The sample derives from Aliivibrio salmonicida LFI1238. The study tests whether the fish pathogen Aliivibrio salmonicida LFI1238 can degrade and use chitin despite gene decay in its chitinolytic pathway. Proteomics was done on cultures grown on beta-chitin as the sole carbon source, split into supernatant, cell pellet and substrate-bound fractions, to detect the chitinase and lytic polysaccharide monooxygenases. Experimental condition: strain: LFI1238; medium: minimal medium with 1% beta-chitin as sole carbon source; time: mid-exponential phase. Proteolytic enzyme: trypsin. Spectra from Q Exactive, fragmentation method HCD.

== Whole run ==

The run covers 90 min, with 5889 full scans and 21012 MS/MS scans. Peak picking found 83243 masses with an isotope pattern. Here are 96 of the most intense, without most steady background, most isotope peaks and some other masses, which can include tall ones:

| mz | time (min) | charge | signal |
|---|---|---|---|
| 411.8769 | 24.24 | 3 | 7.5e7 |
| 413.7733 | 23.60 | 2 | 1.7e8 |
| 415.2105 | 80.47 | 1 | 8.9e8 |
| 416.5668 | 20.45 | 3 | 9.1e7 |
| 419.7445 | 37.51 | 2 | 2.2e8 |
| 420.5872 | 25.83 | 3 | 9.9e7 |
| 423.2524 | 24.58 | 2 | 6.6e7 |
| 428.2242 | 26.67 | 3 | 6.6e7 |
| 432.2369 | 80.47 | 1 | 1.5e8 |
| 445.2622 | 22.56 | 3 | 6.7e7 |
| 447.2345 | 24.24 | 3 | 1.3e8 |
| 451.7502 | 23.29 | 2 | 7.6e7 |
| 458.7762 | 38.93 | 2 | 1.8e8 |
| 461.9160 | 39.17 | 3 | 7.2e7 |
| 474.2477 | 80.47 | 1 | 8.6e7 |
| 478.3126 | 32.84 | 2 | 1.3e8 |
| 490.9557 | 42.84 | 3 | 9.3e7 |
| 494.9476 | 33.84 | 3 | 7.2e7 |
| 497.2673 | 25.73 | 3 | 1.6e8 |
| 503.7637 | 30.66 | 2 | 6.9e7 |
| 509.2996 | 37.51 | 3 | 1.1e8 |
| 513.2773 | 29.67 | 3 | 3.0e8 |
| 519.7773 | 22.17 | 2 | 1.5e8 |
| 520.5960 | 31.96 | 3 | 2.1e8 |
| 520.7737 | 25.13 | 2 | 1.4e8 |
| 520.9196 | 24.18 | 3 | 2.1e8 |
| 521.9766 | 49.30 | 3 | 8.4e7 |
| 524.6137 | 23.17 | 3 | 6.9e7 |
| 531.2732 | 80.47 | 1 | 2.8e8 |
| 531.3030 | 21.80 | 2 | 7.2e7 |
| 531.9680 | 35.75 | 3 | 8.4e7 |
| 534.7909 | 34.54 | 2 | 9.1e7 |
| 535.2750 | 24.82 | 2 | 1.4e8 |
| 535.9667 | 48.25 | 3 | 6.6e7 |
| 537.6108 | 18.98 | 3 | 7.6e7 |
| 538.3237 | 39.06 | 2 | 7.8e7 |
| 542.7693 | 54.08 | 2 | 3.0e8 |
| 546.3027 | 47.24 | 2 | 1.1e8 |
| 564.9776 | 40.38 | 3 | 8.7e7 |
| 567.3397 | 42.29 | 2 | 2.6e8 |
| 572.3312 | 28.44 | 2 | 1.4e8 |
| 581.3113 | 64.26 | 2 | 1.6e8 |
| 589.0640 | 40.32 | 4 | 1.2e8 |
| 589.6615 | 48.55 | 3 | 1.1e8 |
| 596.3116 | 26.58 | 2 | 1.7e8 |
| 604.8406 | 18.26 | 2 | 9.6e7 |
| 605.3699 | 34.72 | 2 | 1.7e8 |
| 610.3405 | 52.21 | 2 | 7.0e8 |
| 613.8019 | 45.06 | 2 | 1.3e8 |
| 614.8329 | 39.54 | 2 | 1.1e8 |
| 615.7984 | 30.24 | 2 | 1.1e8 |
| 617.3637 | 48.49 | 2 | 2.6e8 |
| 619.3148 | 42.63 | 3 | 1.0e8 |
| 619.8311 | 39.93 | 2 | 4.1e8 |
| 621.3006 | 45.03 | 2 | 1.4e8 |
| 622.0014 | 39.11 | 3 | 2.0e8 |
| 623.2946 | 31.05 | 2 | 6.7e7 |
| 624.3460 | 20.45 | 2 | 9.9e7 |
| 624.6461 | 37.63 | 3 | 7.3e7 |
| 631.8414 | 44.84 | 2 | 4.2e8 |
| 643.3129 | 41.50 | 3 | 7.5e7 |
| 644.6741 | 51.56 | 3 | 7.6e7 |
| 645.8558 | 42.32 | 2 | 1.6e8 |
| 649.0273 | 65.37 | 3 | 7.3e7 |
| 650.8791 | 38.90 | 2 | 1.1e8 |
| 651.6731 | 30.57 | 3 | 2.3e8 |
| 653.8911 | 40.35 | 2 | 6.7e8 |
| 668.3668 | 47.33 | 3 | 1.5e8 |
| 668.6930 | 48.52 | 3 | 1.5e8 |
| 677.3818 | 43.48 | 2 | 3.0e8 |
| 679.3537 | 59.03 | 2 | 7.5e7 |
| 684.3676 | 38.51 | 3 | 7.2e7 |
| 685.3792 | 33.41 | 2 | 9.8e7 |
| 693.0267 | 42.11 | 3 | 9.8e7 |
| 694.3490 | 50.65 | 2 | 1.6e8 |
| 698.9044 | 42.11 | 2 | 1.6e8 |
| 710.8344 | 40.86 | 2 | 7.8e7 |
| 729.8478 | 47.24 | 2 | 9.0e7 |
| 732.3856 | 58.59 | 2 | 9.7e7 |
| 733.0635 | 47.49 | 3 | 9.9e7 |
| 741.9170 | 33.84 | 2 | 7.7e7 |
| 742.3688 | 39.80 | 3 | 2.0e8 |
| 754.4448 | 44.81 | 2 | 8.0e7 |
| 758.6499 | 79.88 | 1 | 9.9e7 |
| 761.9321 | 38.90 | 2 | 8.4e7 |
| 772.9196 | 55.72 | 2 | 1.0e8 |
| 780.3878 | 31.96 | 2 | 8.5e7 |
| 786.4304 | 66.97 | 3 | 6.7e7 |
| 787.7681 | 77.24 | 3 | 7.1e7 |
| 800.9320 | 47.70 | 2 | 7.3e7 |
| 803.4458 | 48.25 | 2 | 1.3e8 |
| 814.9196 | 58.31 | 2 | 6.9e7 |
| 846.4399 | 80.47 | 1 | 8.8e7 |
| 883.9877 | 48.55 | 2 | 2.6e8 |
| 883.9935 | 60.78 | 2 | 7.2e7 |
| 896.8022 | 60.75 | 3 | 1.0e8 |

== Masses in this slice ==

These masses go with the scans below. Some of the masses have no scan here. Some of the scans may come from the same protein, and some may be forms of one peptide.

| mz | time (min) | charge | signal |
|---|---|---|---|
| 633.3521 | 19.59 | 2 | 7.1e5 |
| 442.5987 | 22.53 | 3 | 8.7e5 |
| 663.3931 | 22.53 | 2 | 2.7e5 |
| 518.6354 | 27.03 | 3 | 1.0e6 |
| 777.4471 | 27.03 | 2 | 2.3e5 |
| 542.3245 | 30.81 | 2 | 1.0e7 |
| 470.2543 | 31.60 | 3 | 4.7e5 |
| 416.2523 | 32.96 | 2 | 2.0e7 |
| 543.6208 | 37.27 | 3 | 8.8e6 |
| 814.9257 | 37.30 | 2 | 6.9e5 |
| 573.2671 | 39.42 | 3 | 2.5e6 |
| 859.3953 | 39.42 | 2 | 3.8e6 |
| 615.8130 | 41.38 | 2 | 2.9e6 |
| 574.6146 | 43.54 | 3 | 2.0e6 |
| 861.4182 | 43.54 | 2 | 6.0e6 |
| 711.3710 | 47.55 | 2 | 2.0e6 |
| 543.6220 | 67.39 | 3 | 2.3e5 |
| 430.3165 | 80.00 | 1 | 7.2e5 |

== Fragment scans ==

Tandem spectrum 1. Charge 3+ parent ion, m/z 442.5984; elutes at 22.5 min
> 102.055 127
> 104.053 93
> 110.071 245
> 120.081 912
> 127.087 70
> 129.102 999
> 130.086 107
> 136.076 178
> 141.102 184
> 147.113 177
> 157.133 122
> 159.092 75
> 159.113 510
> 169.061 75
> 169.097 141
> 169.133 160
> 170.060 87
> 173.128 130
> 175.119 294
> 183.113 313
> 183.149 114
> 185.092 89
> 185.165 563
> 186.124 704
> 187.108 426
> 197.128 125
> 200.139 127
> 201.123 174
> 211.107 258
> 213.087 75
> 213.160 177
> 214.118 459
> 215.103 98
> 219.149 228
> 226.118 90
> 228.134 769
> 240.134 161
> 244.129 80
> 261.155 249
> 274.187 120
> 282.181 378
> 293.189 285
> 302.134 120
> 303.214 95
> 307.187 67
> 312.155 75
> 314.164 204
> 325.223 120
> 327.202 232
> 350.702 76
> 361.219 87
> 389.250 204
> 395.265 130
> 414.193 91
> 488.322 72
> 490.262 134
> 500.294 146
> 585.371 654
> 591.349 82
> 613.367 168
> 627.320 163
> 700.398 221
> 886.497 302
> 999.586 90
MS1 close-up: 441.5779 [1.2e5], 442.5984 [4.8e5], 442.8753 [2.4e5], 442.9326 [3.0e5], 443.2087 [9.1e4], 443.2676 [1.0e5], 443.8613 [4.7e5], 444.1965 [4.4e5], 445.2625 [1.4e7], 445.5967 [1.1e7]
Best hit: INVISVDPVKNK
Estimated probability: 0.99
Labelled peaks: 129.10 is y1-H2O, 228.13 is b2, 585.37 is y5, 886.50 is y8, 293.19 is y5²⁺, 211.11 is b2-NH3, 261.16 is y2, 327.20 is b3, 700.40 is y6, 389.25 is y3, 147.11 is y1, 500.29 is y9²⁺, 200.14 is a2, 302.13 is internal SVD, 325.22 is internal PVK, 130.09 is y1-NH3, 999.59 is y9, 244.13 is y2-NH3, 350.70 is y6²⁺, 312.16 is internal VDP, 488.32 is y4

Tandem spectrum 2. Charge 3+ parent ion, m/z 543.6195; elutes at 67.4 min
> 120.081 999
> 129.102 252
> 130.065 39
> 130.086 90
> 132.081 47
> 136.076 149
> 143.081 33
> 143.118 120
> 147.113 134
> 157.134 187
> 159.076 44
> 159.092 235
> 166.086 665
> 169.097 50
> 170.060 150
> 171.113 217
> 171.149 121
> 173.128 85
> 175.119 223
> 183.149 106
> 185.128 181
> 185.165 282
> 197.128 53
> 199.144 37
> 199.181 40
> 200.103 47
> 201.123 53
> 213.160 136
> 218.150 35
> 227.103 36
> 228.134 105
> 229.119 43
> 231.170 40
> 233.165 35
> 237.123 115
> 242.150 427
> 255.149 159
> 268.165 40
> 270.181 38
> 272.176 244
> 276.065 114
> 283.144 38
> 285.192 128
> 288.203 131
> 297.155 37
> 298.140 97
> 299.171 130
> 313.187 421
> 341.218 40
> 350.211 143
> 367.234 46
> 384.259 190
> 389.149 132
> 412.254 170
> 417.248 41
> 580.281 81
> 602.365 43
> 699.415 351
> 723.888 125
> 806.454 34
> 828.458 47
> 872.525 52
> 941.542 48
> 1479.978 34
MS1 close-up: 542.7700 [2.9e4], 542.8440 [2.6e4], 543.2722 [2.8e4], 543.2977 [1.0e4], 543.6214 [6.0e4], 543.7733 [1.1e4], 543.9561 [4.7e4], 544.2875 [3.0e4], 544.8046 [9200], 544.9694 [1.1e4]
Best hit: WIDC[Carbamidomethyl]LLEPGKEIR
Estimated probability: 0.99
Labelled peaks: 699.42 is y6, 272.18 is a2, 159.09 is Imm-W, 175.12 is y1, 350.21 is y6²⁺, 288.20 is y2, 941.54 is y8, 828.46 is y7, 602.37 is y5, 417.25 is y3

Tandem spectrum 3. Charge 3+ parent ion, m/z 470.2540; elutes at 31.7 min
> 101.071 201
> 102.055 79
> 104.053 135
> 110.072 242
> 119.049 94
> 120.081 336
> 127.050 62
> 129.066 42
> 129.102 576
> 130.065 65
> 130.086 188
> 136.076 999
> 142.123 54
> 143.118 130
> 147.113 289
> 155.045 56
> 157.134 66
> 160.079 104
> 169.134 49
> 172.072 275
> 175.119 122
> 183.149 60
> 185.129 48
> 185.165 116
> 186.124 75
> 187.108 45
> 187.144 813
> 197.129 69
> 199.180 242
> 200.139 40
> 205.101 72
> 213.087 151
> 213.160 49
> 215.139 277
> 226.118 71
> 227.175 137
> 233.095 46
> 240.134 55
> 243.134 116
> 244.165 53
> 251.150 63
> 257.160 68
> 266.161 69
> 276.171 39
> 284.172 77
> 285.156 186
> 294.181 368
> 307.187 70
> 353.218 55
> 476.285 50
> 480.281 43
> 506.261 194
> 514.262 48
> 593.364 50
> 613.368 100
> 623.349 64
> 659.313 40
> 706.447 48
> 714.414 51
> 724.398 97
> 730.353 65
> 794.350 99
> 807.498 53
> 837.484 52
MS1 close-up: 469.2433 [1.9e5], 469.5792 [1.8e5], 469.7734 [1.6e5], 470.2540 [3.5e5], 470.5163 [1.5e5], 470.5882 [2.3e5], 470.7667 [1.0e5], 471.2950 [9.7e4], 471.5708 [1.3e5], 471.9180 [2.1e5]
Best hit: YN[Deamidated]GNKVILPDFK
Estimated probability: 0.70
Alternative assignments: YNGN[Deamidated]KVILPDFK 0.05; another sequence or form 0.25
Labelled peaks (top candidate): 136.08 is Imm-Y, 129.10 is y1-H2O, 294.18 is y2, 120.08 is Imm-F, 147.11 is y1, 506.26 is y4, 130.09 is y1-NH3, 623.35 is y11²⁺, 714.41 is y6-H2O, 659.31 is b6-H2O, 276.17 is y2-H2O

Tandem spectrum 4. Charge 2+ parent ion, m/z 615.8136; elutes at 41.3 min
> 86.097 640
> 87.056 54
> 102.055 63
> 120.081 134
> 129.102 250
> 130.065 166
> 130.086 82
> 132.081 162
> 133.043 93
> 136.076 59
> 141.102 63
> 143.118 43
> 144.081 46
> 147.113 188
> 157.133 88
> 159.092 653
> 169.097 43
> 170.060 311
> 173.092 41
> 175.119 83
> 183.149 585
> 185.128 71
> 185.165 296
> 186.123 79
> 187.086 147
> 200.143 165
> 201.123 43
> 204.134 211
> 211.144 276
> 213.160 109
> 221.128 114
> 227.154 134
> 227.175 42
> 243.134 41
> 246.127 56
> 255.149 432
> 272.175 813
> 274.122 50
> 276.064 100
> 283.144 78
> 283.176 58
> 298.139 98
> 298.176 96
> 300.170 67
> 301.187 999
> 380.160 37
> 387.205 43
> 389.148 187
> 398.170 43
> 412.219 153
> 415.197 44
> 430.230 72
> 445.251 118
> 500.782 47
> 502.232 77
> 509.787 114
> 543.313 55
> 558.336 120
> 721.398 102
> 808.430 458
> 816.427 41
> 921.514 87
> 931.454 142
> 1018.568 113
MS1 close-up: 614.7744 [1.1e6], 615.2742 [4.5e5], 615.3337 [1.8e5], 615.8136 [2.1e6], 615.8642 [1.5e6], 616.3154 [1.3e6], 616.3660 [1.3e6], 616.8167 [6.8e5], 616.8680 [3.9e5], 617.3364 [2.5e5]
Relative to scan 2, this peptide measures about 398.22 Da lighter. Shifted by that mass: scan 2's y5 to 204.13 (y2 here), y6 to 301.19 (y3 here), y7 to 430.23 (y4 here), y8 to 543.31 (y5 here).
Best hit: WIDC[Carbamidomethyl]LLEPGK
Estimated probability: 0.99
Labelled peaks: 301.19 is y3, 272.18 is a2, 159.09 is Imm-W, 86.10 is Imm-L/I, 129.10 is y1-H2O, 204.13 is y2, 147.11 is y1, 389.15 is internal IDC[Carbamidomethyl], 412.22 is y4-H2O, 931.45 is y8, 276.06 is internal DC[Carbamidomethyl], 133.04 is Imm-C(cam), 130.09 is y1-NH3, 186.12 is y2-H2O, 502.23 is internal IDC[Carbamidomethyl]L, 430.23 is y4, 300.17 is b2, 102.06 is Imm-E, 283.18 is y3-H2O, 246.13 is internal C[Carbamidomethyl]L-CO, 543.31 is y5, 274.12 is internal C[Carbamidomethyl]L, 415.20 is b3, 387.21 is a3, 227.18 is internal LL, 243.13 is internal LE, 816.43 is y7
Probable co-eluting peptide: VLPLSYLAQAR (2+), giving 175.12 is y1, 213.16 is b2, 445.25 is y4, 558.34 is y5, 721.40 is y6, 808.43 is y7, 921.51 is y8, 1018.57 is y9

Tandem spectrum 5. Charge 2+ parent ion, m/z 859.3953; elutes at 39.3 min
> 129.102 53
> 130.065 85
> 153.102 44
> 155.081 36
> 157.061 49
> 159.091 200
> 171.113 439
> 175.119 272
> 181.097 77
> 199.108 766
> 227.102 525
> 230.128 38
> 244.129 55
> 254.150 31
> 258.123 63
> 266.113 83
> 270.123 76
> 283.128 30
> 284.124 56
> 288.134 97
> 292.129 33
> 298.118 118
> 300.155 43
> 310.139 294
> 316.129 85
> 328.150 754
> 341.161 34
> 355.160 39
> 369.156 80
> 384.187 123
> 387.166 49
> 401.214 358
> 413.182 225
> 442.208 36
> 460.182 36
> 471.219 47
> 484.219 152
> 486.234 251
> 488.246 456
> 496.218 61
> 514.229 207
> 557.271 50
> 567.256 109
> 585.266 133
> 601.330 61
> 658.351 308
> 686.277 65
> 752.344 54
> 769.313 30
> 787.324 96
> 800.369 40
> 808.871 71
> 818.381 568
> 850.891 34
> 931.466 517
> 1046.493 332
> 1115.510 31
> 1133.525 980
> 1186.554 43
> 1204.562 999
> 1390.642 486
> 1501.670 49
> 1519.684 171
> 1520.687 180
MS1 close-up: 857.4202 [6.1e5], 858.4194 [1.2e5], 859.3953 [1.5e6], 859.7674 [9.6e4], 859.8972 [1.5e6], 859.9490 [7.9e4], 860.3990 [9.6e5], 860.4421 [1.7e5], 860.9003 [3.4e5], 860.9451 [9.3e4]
Best hit: TPEWASDIC[Carbamidomethyl]GLSPER
Estimated probability: 0.99
Labelled peaks: 1204.56 is y11, 1133.53 is y10, 199.11 is b2, 328.15 is b3, 818.38 is y7, 227.10 is internal PE, 931.47 is y8, 1390.64 is y12, 488.25 is y4, 171.11 is a2, 401.21 is y3, 1046.49 is y9, 658.35 is y6, 310.14 is b3-H2O, 175.12 is y1, 486.23 is a4, 413.18 is internal PEW, 514.23 is b4, 159.09 is Imm-W, 1520.69 is y13+i, 1519.68 is y13, 484.22 is internal PEWA, 585.27 is b5, 384.19 is y3-NH3, 298.12 is internal EW-H2O, 288.13 is internal EW-CO, 787.32 is b7, 316.13 is internal EW, 369.16 is internal EWA-H2O, 181.10 is b2-H2O, 808.87 is y14²⁺, 686.28 is internal PEWASD, 258.12 is internal WA, 496.22 is b4-H2O, 601.33 is y5, 557.27 is a5, 387.17 is internal EWA, 1501.67 is y13-H2O, 471.22 is y4-NH3, 1186.55 is y11-H2O, 300.16 is a3, 800.37 is y7-H2O, 230.13 is internal WA-CO, 460.18 is internal WASD, 1115.51 is y10-H2O, 769.31 is b7-H2O

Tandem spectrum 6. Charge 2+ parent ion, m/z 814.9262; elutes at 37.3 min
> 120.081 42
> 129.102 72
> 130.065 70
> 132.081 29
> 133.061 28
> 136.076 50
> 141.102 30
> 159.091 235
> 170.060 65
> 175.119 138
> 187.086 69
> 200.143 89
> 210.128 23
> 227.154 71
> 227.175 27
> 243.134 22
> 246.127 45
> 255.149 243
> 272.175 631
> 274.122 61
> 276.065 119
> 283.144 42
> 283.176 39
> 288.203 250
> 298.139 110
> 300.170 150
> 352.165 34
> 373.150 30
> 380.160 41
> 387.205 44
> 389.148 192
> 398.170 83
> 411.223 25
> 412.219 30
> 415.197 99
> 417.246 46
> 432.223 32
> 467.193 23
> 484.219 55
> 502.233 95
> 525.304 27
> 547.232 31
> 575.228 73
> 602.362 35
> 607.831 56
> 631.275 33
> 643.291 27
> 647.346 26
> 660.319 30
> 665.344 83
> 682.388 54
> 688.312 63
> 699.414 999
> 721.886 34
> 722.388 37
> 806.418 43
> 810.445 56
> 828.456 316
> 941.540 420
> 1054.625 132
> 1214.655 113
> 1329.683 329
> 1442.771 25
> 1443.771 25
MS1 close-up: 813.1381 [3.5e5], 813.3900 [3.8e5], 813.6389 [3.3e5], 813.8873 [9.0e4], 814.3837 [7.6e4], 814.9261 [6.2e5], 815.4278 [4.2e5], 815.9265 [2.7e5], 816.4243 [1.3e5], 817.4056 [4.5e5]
Same neutral mass as scan 2, at another charge, but 30 min earlier. Recurring here: that scan's y1, y2, y3, y5, y6, y7 and y8.
Best hit: WIDC[Carbamidomethyl]LLEPGKEIR
Estimated probability: 0.99
Labelled peaks: 699.41 is y6, 272.18 is a2, 941.54 is y8, 1329.68 is y11, 828.46 is y7, 288.20 is y2, 159.09 is Imm-W, 389.15 is internal IDC[Carbamidomethyl], 300.17 is b2, 175.12 is y1, 1054.63 is y9, 276.07 is internal DC[Carbamidomethyl], 1214.66 is y10, 415.20 is b3, 502.23 is internal IDC[Carbamidomethyl]L, 665.34 is y11²⁺, 575.23 is b4, 688.31 is b5, 274.12 is internal C[Carbamidomethyl]L, 810.45 is y7-H2O, 607.83 is y10²⁺, 682.39 is y6-NH3, 417.25 is y3, 246.13 is internal C[Carbamidomethyl]L-CO, 387.21 is a3, 806.42 is parent-NH3²⁺, 283.18 is internal PGK, 722.39 is y12²⁺+i, 602.36 is y5, 721.89 is y12²⁺, 547.23 is a4, 660.32 is a5, 412.22 is internal EPGK, 227.18 is internal LL, 525.30 is internal PGKEI, 1443.77 is y12+i, 1442.77 is y12, 243.13 is internal LE

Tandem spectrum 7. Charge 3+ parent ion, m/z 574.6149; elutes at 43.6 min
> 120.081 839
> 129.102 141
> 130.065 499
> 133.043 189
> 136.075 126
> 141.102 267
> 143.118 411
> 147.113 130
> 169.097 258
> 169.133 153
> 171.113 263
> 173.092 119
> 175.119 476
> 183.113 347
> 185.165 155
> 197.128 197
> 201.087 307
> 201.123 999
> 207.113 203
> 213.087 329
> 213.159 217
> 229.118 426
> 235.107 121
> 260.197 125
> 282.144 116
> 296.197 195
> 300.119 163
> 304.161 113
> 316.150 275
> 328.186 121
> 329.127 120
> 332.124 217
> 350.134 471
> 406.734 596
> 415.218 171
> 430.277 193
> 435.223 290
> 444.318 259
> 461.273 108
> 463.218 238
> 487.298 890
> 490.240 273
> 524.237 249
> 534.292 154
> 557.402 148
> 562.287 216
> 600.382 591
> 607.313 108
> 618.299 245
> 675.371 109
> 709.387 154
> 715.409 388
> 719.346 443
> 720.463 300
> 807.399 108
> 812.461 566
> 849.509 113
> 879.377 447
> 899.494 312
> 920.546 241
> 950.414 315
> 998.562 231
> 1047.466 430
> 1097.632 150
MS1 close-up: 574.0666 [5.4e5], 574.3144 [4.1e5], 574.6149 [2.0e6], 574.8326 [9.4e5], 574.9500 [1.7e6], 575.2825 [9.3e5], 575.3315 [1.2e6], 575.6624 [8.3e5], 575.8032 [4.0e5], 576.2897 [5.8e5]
Best hit: FSDIVLPAC[Carbamidomethyl]TQWER
Estimated probability: 0.99
Labelled peaks: 120.08 is Imm-F, 175.12 is y1, 350.13 is b3, 879.38 is y6, 719.35 is y5, 1047.47 is y8, 950.41 is y7, 435.22 is a4, 316.15 is internal SDI, 490.24 is y3, 524.24 is y8²⁺, 618.30 is y4, 463.22 is b4, 332.12 is b3-H2O, 562.29 is b5, 207.11 is a2, 133.04 is Imm-C(cam), 415.22 is internal SDIV, 534.29 is a5, 328.19 is internal DIV, 235.11 is b2, 329.13 is internal PAC[Carbamidomethyl], 304.16 is y2, 675.37 is b6
Probable co-eluting peptide: EVAEYIALLK (2+), giving 147.11 is y1, 229.12 is b2, 260.20 is y2, 444.32 is y4, 557.40 is y5, 720.46 is y6, 849.51 is y7, 920.55 is y8

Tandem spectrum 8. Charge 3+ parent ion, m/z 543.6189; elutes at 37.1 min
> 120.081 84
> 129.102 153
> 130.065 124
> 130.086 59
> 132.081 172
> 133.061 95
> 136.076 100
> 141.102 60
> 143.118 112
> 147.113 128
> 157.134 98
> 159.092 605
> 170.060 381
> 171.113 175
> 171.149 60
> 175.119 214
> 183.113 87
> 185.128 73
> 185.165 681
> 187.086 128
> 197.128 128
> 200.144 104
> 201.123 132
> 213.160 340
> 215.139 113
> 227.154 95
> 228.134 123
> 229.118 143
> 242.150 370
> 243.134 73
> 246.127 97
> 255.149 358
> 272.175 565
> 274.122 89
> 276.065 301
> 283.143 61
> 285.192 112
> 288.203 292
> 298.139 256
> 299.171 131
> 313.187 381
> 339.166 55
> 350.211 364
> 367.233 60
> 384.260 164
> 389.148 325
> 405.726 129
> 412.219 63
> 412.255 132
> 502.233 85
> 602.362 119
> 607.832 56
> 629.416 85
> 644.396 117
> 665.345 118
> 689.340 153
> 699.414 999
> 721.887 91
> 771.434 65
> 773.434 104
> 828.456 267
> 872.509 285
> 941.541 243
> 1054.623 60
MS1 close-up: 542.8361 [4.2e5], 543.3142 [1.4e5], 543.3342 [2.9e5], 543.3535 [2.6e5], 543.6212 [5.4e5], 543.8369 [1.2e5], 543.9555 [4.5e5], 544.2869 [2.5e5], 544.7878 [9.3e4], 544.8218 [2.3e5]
The same precursor as scan 2, but 30 min earlier. The peaks in common include that scan's y1, y2, y5, y6, y6²⁺, y7 and y8.
Best hit: WIDC[Carbamidomethyl]LLEPGKEIR
Estimated probability: 0.99
Labelled peaks: 699.41 is y6, 159.09 is Imm-W, 272.18 is a2, 350.21 is y6²⁺, 389.15 is internal IDC[Carbamidomethyl], 288.20 is y2, 828.46 is y7, 941.54 is y8, 175.12 is y1, 405.73 is y7-H2O²⁺, 602.36 is y5, 665.35 is y11²⁺, 721.89 is y12²⁺, 502.23 is internal IDC[Carbamidomethyl]L, 412.22 is internal EPGK, 1054.62 is y9, 607.83 is y10²⁺

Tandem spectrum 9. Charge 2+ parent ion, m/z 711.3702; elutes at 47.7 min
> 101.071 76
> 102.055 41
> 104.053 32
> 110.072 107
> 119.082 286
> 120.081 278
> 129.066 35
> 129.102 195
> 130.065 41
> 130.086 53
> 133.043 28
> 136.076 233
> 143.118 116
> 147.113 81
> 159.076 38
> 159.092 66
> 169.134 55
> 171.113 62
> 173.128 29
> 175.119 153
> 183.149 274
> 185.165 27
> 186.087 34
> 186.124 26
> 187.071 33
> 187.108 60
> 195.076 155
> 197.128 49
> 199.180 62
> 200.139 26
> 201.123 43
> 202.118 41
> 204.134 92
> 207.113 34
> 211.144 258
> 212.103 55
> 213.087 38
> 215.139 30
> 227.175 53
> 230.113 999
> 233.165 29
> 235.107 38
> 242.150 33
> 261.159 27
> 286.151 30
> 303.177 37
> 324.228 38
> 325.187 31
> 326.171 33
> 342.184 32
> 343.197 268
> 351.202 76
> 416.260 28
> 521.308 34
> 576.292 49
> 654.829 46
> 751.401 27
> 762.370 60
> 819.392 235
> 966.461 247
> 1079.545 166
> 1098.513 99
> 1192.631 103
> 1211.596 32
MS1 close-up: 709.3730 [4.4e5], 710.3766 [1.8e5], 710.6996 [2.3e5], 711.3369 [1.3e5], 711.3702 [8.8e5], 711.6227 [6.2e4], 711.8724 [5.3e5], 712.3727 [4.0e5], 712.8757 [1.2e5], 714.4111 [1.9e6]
Best hit: TQILFGWC[Carbamidomethyl]IQR
Estimated probability: 0.99
Labelled peaks: 230.11 is b2, 120.08 is Imm-F, 343.20 is b3, 966.46 is y7, 819.39 is y6, 1079.55 is y8, 175.12 is y1, 1192.63 is y9, 101.07 is Imm-Q, 159.09 is Imm-W, 199.18 is internal IL-CO, 762.37 is y5, 212.10 is b2-H2O, 227.18 is internal IL, 576.29 is y4, 202.12 is a2, 213.09 is b2-NH3, 303.18 is y2, 326.17 is b3-NH3, 242.15 is internal QI, 325.19 is b3-H2O, 286.15 is y2-NH3, 233.17 is internal LF-CO, 133.04 is Imm-C(cam), 416.26 is y3, 261.16 is internal LF
Probable co-eluting peptide: IPLMSETEGLFGK (2+), giving 147.11 is y1, 204.13 is y2, 211.14 is b2, 324.23 is b3, 351.20 is y3, 521.31 is y5, 751.40 is y7, 1098.51 is y10, 1211.60 is y11

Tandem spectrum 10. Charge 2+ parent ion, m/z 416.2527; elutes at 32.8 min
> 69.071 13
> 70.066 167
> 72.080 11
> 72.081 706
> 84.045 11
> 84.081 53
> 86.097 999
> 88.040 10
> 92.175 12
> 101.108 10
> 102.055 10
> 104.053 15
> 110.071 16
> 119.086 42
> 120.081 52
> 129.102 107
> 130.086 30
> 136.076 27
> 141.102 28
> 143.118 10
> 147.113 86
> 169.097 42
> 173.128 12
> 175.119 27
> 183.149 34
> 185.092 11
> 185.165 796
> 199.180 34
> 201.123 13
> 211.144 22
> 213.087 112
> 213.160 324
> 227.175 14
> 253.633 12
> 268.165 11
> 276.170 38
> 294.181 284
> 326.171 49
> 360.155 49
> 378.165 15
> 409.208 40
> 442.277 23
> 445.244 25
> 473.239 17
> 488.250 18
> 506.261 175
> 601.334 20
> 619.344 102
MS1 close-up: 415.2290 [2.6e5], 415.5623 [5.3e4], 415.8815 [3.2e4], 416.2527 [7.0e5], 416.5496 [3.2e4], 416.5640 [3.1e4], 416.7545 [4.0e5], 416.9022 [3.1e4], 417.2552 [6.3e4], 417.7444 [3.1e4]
Best hit: VILPDFK
Estimated probability: 0.99
Labelled peaks: 86.10 is Imm-L/I, 185.17 is a2, 72.08 is Imm-V, 213.16 is b2, 294.18 is y2, 506.26 is y4, 70.07 is Imm-P, 213.09 is internal PD, 129.10 is y1-H2O, 619.34 is y5, 147.11 is y1, 84.08 is Imm-K-NH3, 120.08 is Imm-F, 326.17 is internal LPD, 360.16 is internal PDF, 409.21 is y3, 276.17 is y2-H2O, 199.18 is internal IL-CO, 183.15 is internal LP-CO, 130.09 is y1-NH3, 211.14 is internal LP, 601.33 is y5-H2O, 488.25 is y4-H2O, 473.24 is internal LPDF, 227.18 is internal IL, 253.63 is y4²⁺, 185.09 is internal PD-CO, 88.04 is Imm-D, 101.11 is Imm-K

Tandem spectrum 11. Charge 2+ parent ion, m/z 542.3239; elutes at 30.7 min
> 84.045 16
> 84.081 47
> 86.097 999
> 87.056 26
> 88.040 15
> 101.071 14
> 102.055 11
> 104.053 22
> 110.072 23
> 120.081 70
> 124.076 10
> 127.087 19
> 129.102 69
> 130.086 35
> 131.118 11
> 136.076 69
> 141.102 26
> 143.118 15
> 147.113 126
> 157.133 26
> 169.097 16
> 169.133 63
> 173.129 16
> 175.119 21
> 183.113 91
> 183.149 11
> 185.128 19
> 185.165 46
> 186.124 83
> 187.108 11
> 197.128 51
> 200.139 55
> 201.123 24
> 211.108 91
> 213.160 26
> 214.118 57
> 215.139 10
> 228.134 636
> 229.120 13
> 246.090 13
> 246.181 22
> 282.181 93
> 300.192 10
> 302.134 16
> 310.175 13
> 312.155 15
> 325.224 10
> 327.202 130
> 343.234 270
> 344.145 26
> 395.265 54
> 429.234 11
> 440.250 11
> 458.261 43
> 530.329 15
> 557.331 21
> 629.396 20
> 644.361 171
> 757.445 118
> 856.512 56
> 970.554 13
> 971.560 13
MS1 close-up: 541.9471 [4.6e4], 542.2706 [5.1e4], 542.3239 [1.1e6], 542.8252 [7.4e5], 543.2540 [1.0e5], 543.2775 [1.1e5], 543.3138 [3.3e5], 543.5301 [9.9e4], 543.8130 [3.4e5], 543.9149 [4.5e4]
Relative to scan 1, this peptide measures about 242.14 Da lighter. The peaks in common include that scan's b2, b3 and y1. Moved by the same mass: scan 1's y4 to 246.18 (y2 here), y5 to 343.23 (y3 here), y6 to 458.26 (y4 here), y8 to 644.36 (y6 here), y9 to 757.45 (y7 here).
Best hit: INVISVDPVK
Estimated probability: 0.99
Labelled peaks: 86.10 is Imm-L/I, 228.13 is b2, 343.23 is y3, 644.36 is y6, 327.20 is b3, 147.11 is y1, 757.45 is y7, 282.18 is internal VIS-H2O, 211.11 is b2-NH3, 183.11 is internal IS-H2O, 186.12 is internal NV-CO, 129.10 is y1-H2O, 169.13 is internal PV-CO, 214.12 is internal NV, 856.51 is y8, 200.14 is a2, 197.13 is internal PV, 84.08 is Imm-K-NH3, 185.17 is internal VI-CO, 458.26 is y4, 130.09 is y1-NH3, 213.16 is internal VI, 87.06 is Imm-N, 201.12 is internal IS, 246.18 is y2, 557.33 is y5, 169.10 is internal SV-H2O, 302.13 is internal SVD, 173.13 is internal IS-CO, 88.04 is Imm-D, 312.16 is internal VDP, 310.18 is b3-NH3, 971.56 is y9+i, 970.55 is y9, 187.11 is internal SV, 440.25 is y4-H2O, 300.19 is internal VIS, 325.22 is y3-H2O

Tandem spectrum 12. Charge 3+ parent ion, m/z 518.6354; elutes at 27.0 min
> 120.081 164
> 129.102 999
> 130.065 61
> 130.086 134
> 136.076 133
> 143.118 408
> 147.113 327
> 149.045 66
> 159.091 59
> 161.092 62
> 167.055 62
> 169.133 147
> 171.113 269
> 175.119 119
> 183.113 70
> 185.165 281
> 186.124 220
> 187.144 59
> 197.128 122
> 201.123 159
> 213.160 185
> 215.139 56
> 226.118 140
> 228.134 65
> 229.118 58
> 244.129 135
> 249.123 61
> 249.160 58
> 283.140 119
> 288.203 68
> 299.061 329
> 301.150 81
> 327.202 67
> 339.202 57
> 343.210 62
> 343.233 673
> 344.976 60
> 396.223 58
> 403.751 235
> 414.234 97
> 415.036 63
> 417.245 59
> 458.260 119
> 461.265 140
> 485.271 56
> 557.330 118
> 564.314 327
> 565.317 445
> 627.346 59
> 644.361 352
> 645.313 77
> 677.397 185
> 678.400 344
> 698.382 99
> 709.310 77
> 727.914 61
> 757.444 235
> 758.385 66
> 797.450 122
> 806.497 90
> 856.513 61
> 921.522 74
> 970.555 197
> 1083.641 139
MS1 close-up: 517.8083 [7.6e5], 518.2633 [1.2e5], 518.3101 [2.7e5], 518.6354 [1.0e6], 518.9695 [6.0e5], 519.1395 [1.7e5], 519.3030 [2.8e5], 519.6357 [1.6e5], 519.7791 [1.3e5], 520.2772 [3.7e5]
Against scan 11, this peptide measures about 470.25 Da heavier. Recurring here: scan 11's y1, y3, y4, y5, y6, y7, y8 and y9. Shifted by that mass: that scan's b2 to 698.38 (b7 here), b3 to 797.45 (b8 here).
Best hit: VADGKINVISVDPVK
Estimated probability: 0.99
Labelled peaks: 129.10 is y1-H2O, 343.23 is y3, 143.12 is a2, 644.36 is y6, 147.11 is y1, 171.11 is b2, 757.44 is y7, 970.56 is y9, 1083.64 is y10, 130.09 is y1-NH3, 797.45 is b8, 458.26 is y4, 557.33 is y5, 698.38 is b7, 414.23 is internal DGKI, 301.15 is internal DGK, 327.20 is internal INV, 727.91 is y14²⁺, 856.51 is y8

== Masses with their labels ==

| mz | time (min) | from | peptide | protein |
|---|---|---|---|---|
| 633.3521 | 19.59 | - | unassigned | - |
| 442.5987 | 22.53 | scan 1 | INVISVDPVKNK | torA |
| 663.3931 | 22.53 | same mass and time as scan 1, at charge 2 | INVISVDPVKNK | torA |
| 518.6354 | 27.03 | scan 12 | VADGKINVISVDPVK | torA |
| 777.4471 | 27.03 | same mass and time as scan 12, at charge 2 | VADGKINVISVDPVK | torA |
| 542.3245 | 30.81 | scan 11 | INVISVDPVK | torA |
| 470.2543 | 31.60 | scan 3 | YN[Deamidated]GNKVILPDFK (uncertain) | torA, if the peptide is right |
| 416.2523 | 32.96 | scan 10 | VILPDFK | torA |
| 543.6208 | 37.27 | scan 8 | WIDC[Carbamidomethyl]LLEPGKEIR | torA |
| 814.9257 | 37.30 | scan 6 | WIDC[Carbamidomethyl]LLEPGKEIR | torA |
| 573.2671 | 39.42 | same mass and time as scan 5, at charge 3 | TPEWASDIC[Carbamidomethyl]GLSPER | torA |
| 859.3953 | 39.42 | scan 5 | TPEWASDIC[Carbamidomethyl]GLSPER | torA |
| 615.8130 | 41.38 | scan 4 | WIDC[Carbamidomethyl]LLEPGK | torA |
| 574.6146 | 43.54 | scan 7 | FSDIVLPAC[Carbamidomethyl]TQWER | torA |
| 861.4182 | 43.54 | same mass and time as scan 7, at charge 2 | FSDIVLPAC[Carbamidomethyl]TQWER | torA |
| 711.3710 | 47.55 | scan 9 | TQILFGWC[Carbamidomethyl]IQR | torA |
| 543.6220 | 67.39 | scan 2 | WIDC[Carbamidomethyl]LLEPGKEIR | torA |
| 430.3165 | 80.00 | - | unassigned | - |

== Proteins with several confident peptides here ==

- Scans 1, 2, 4, 5, 6, 7, 8, 9, 10, 11 and 12: 9 peptides of Trimethylamine-N-oxide reductase (torA, B6ES41). These scans cover residues 246-262, 326-340, 353-363, 442-454, 460-466 and 508-521 of its 820 residues. Scan 3 may belong here too.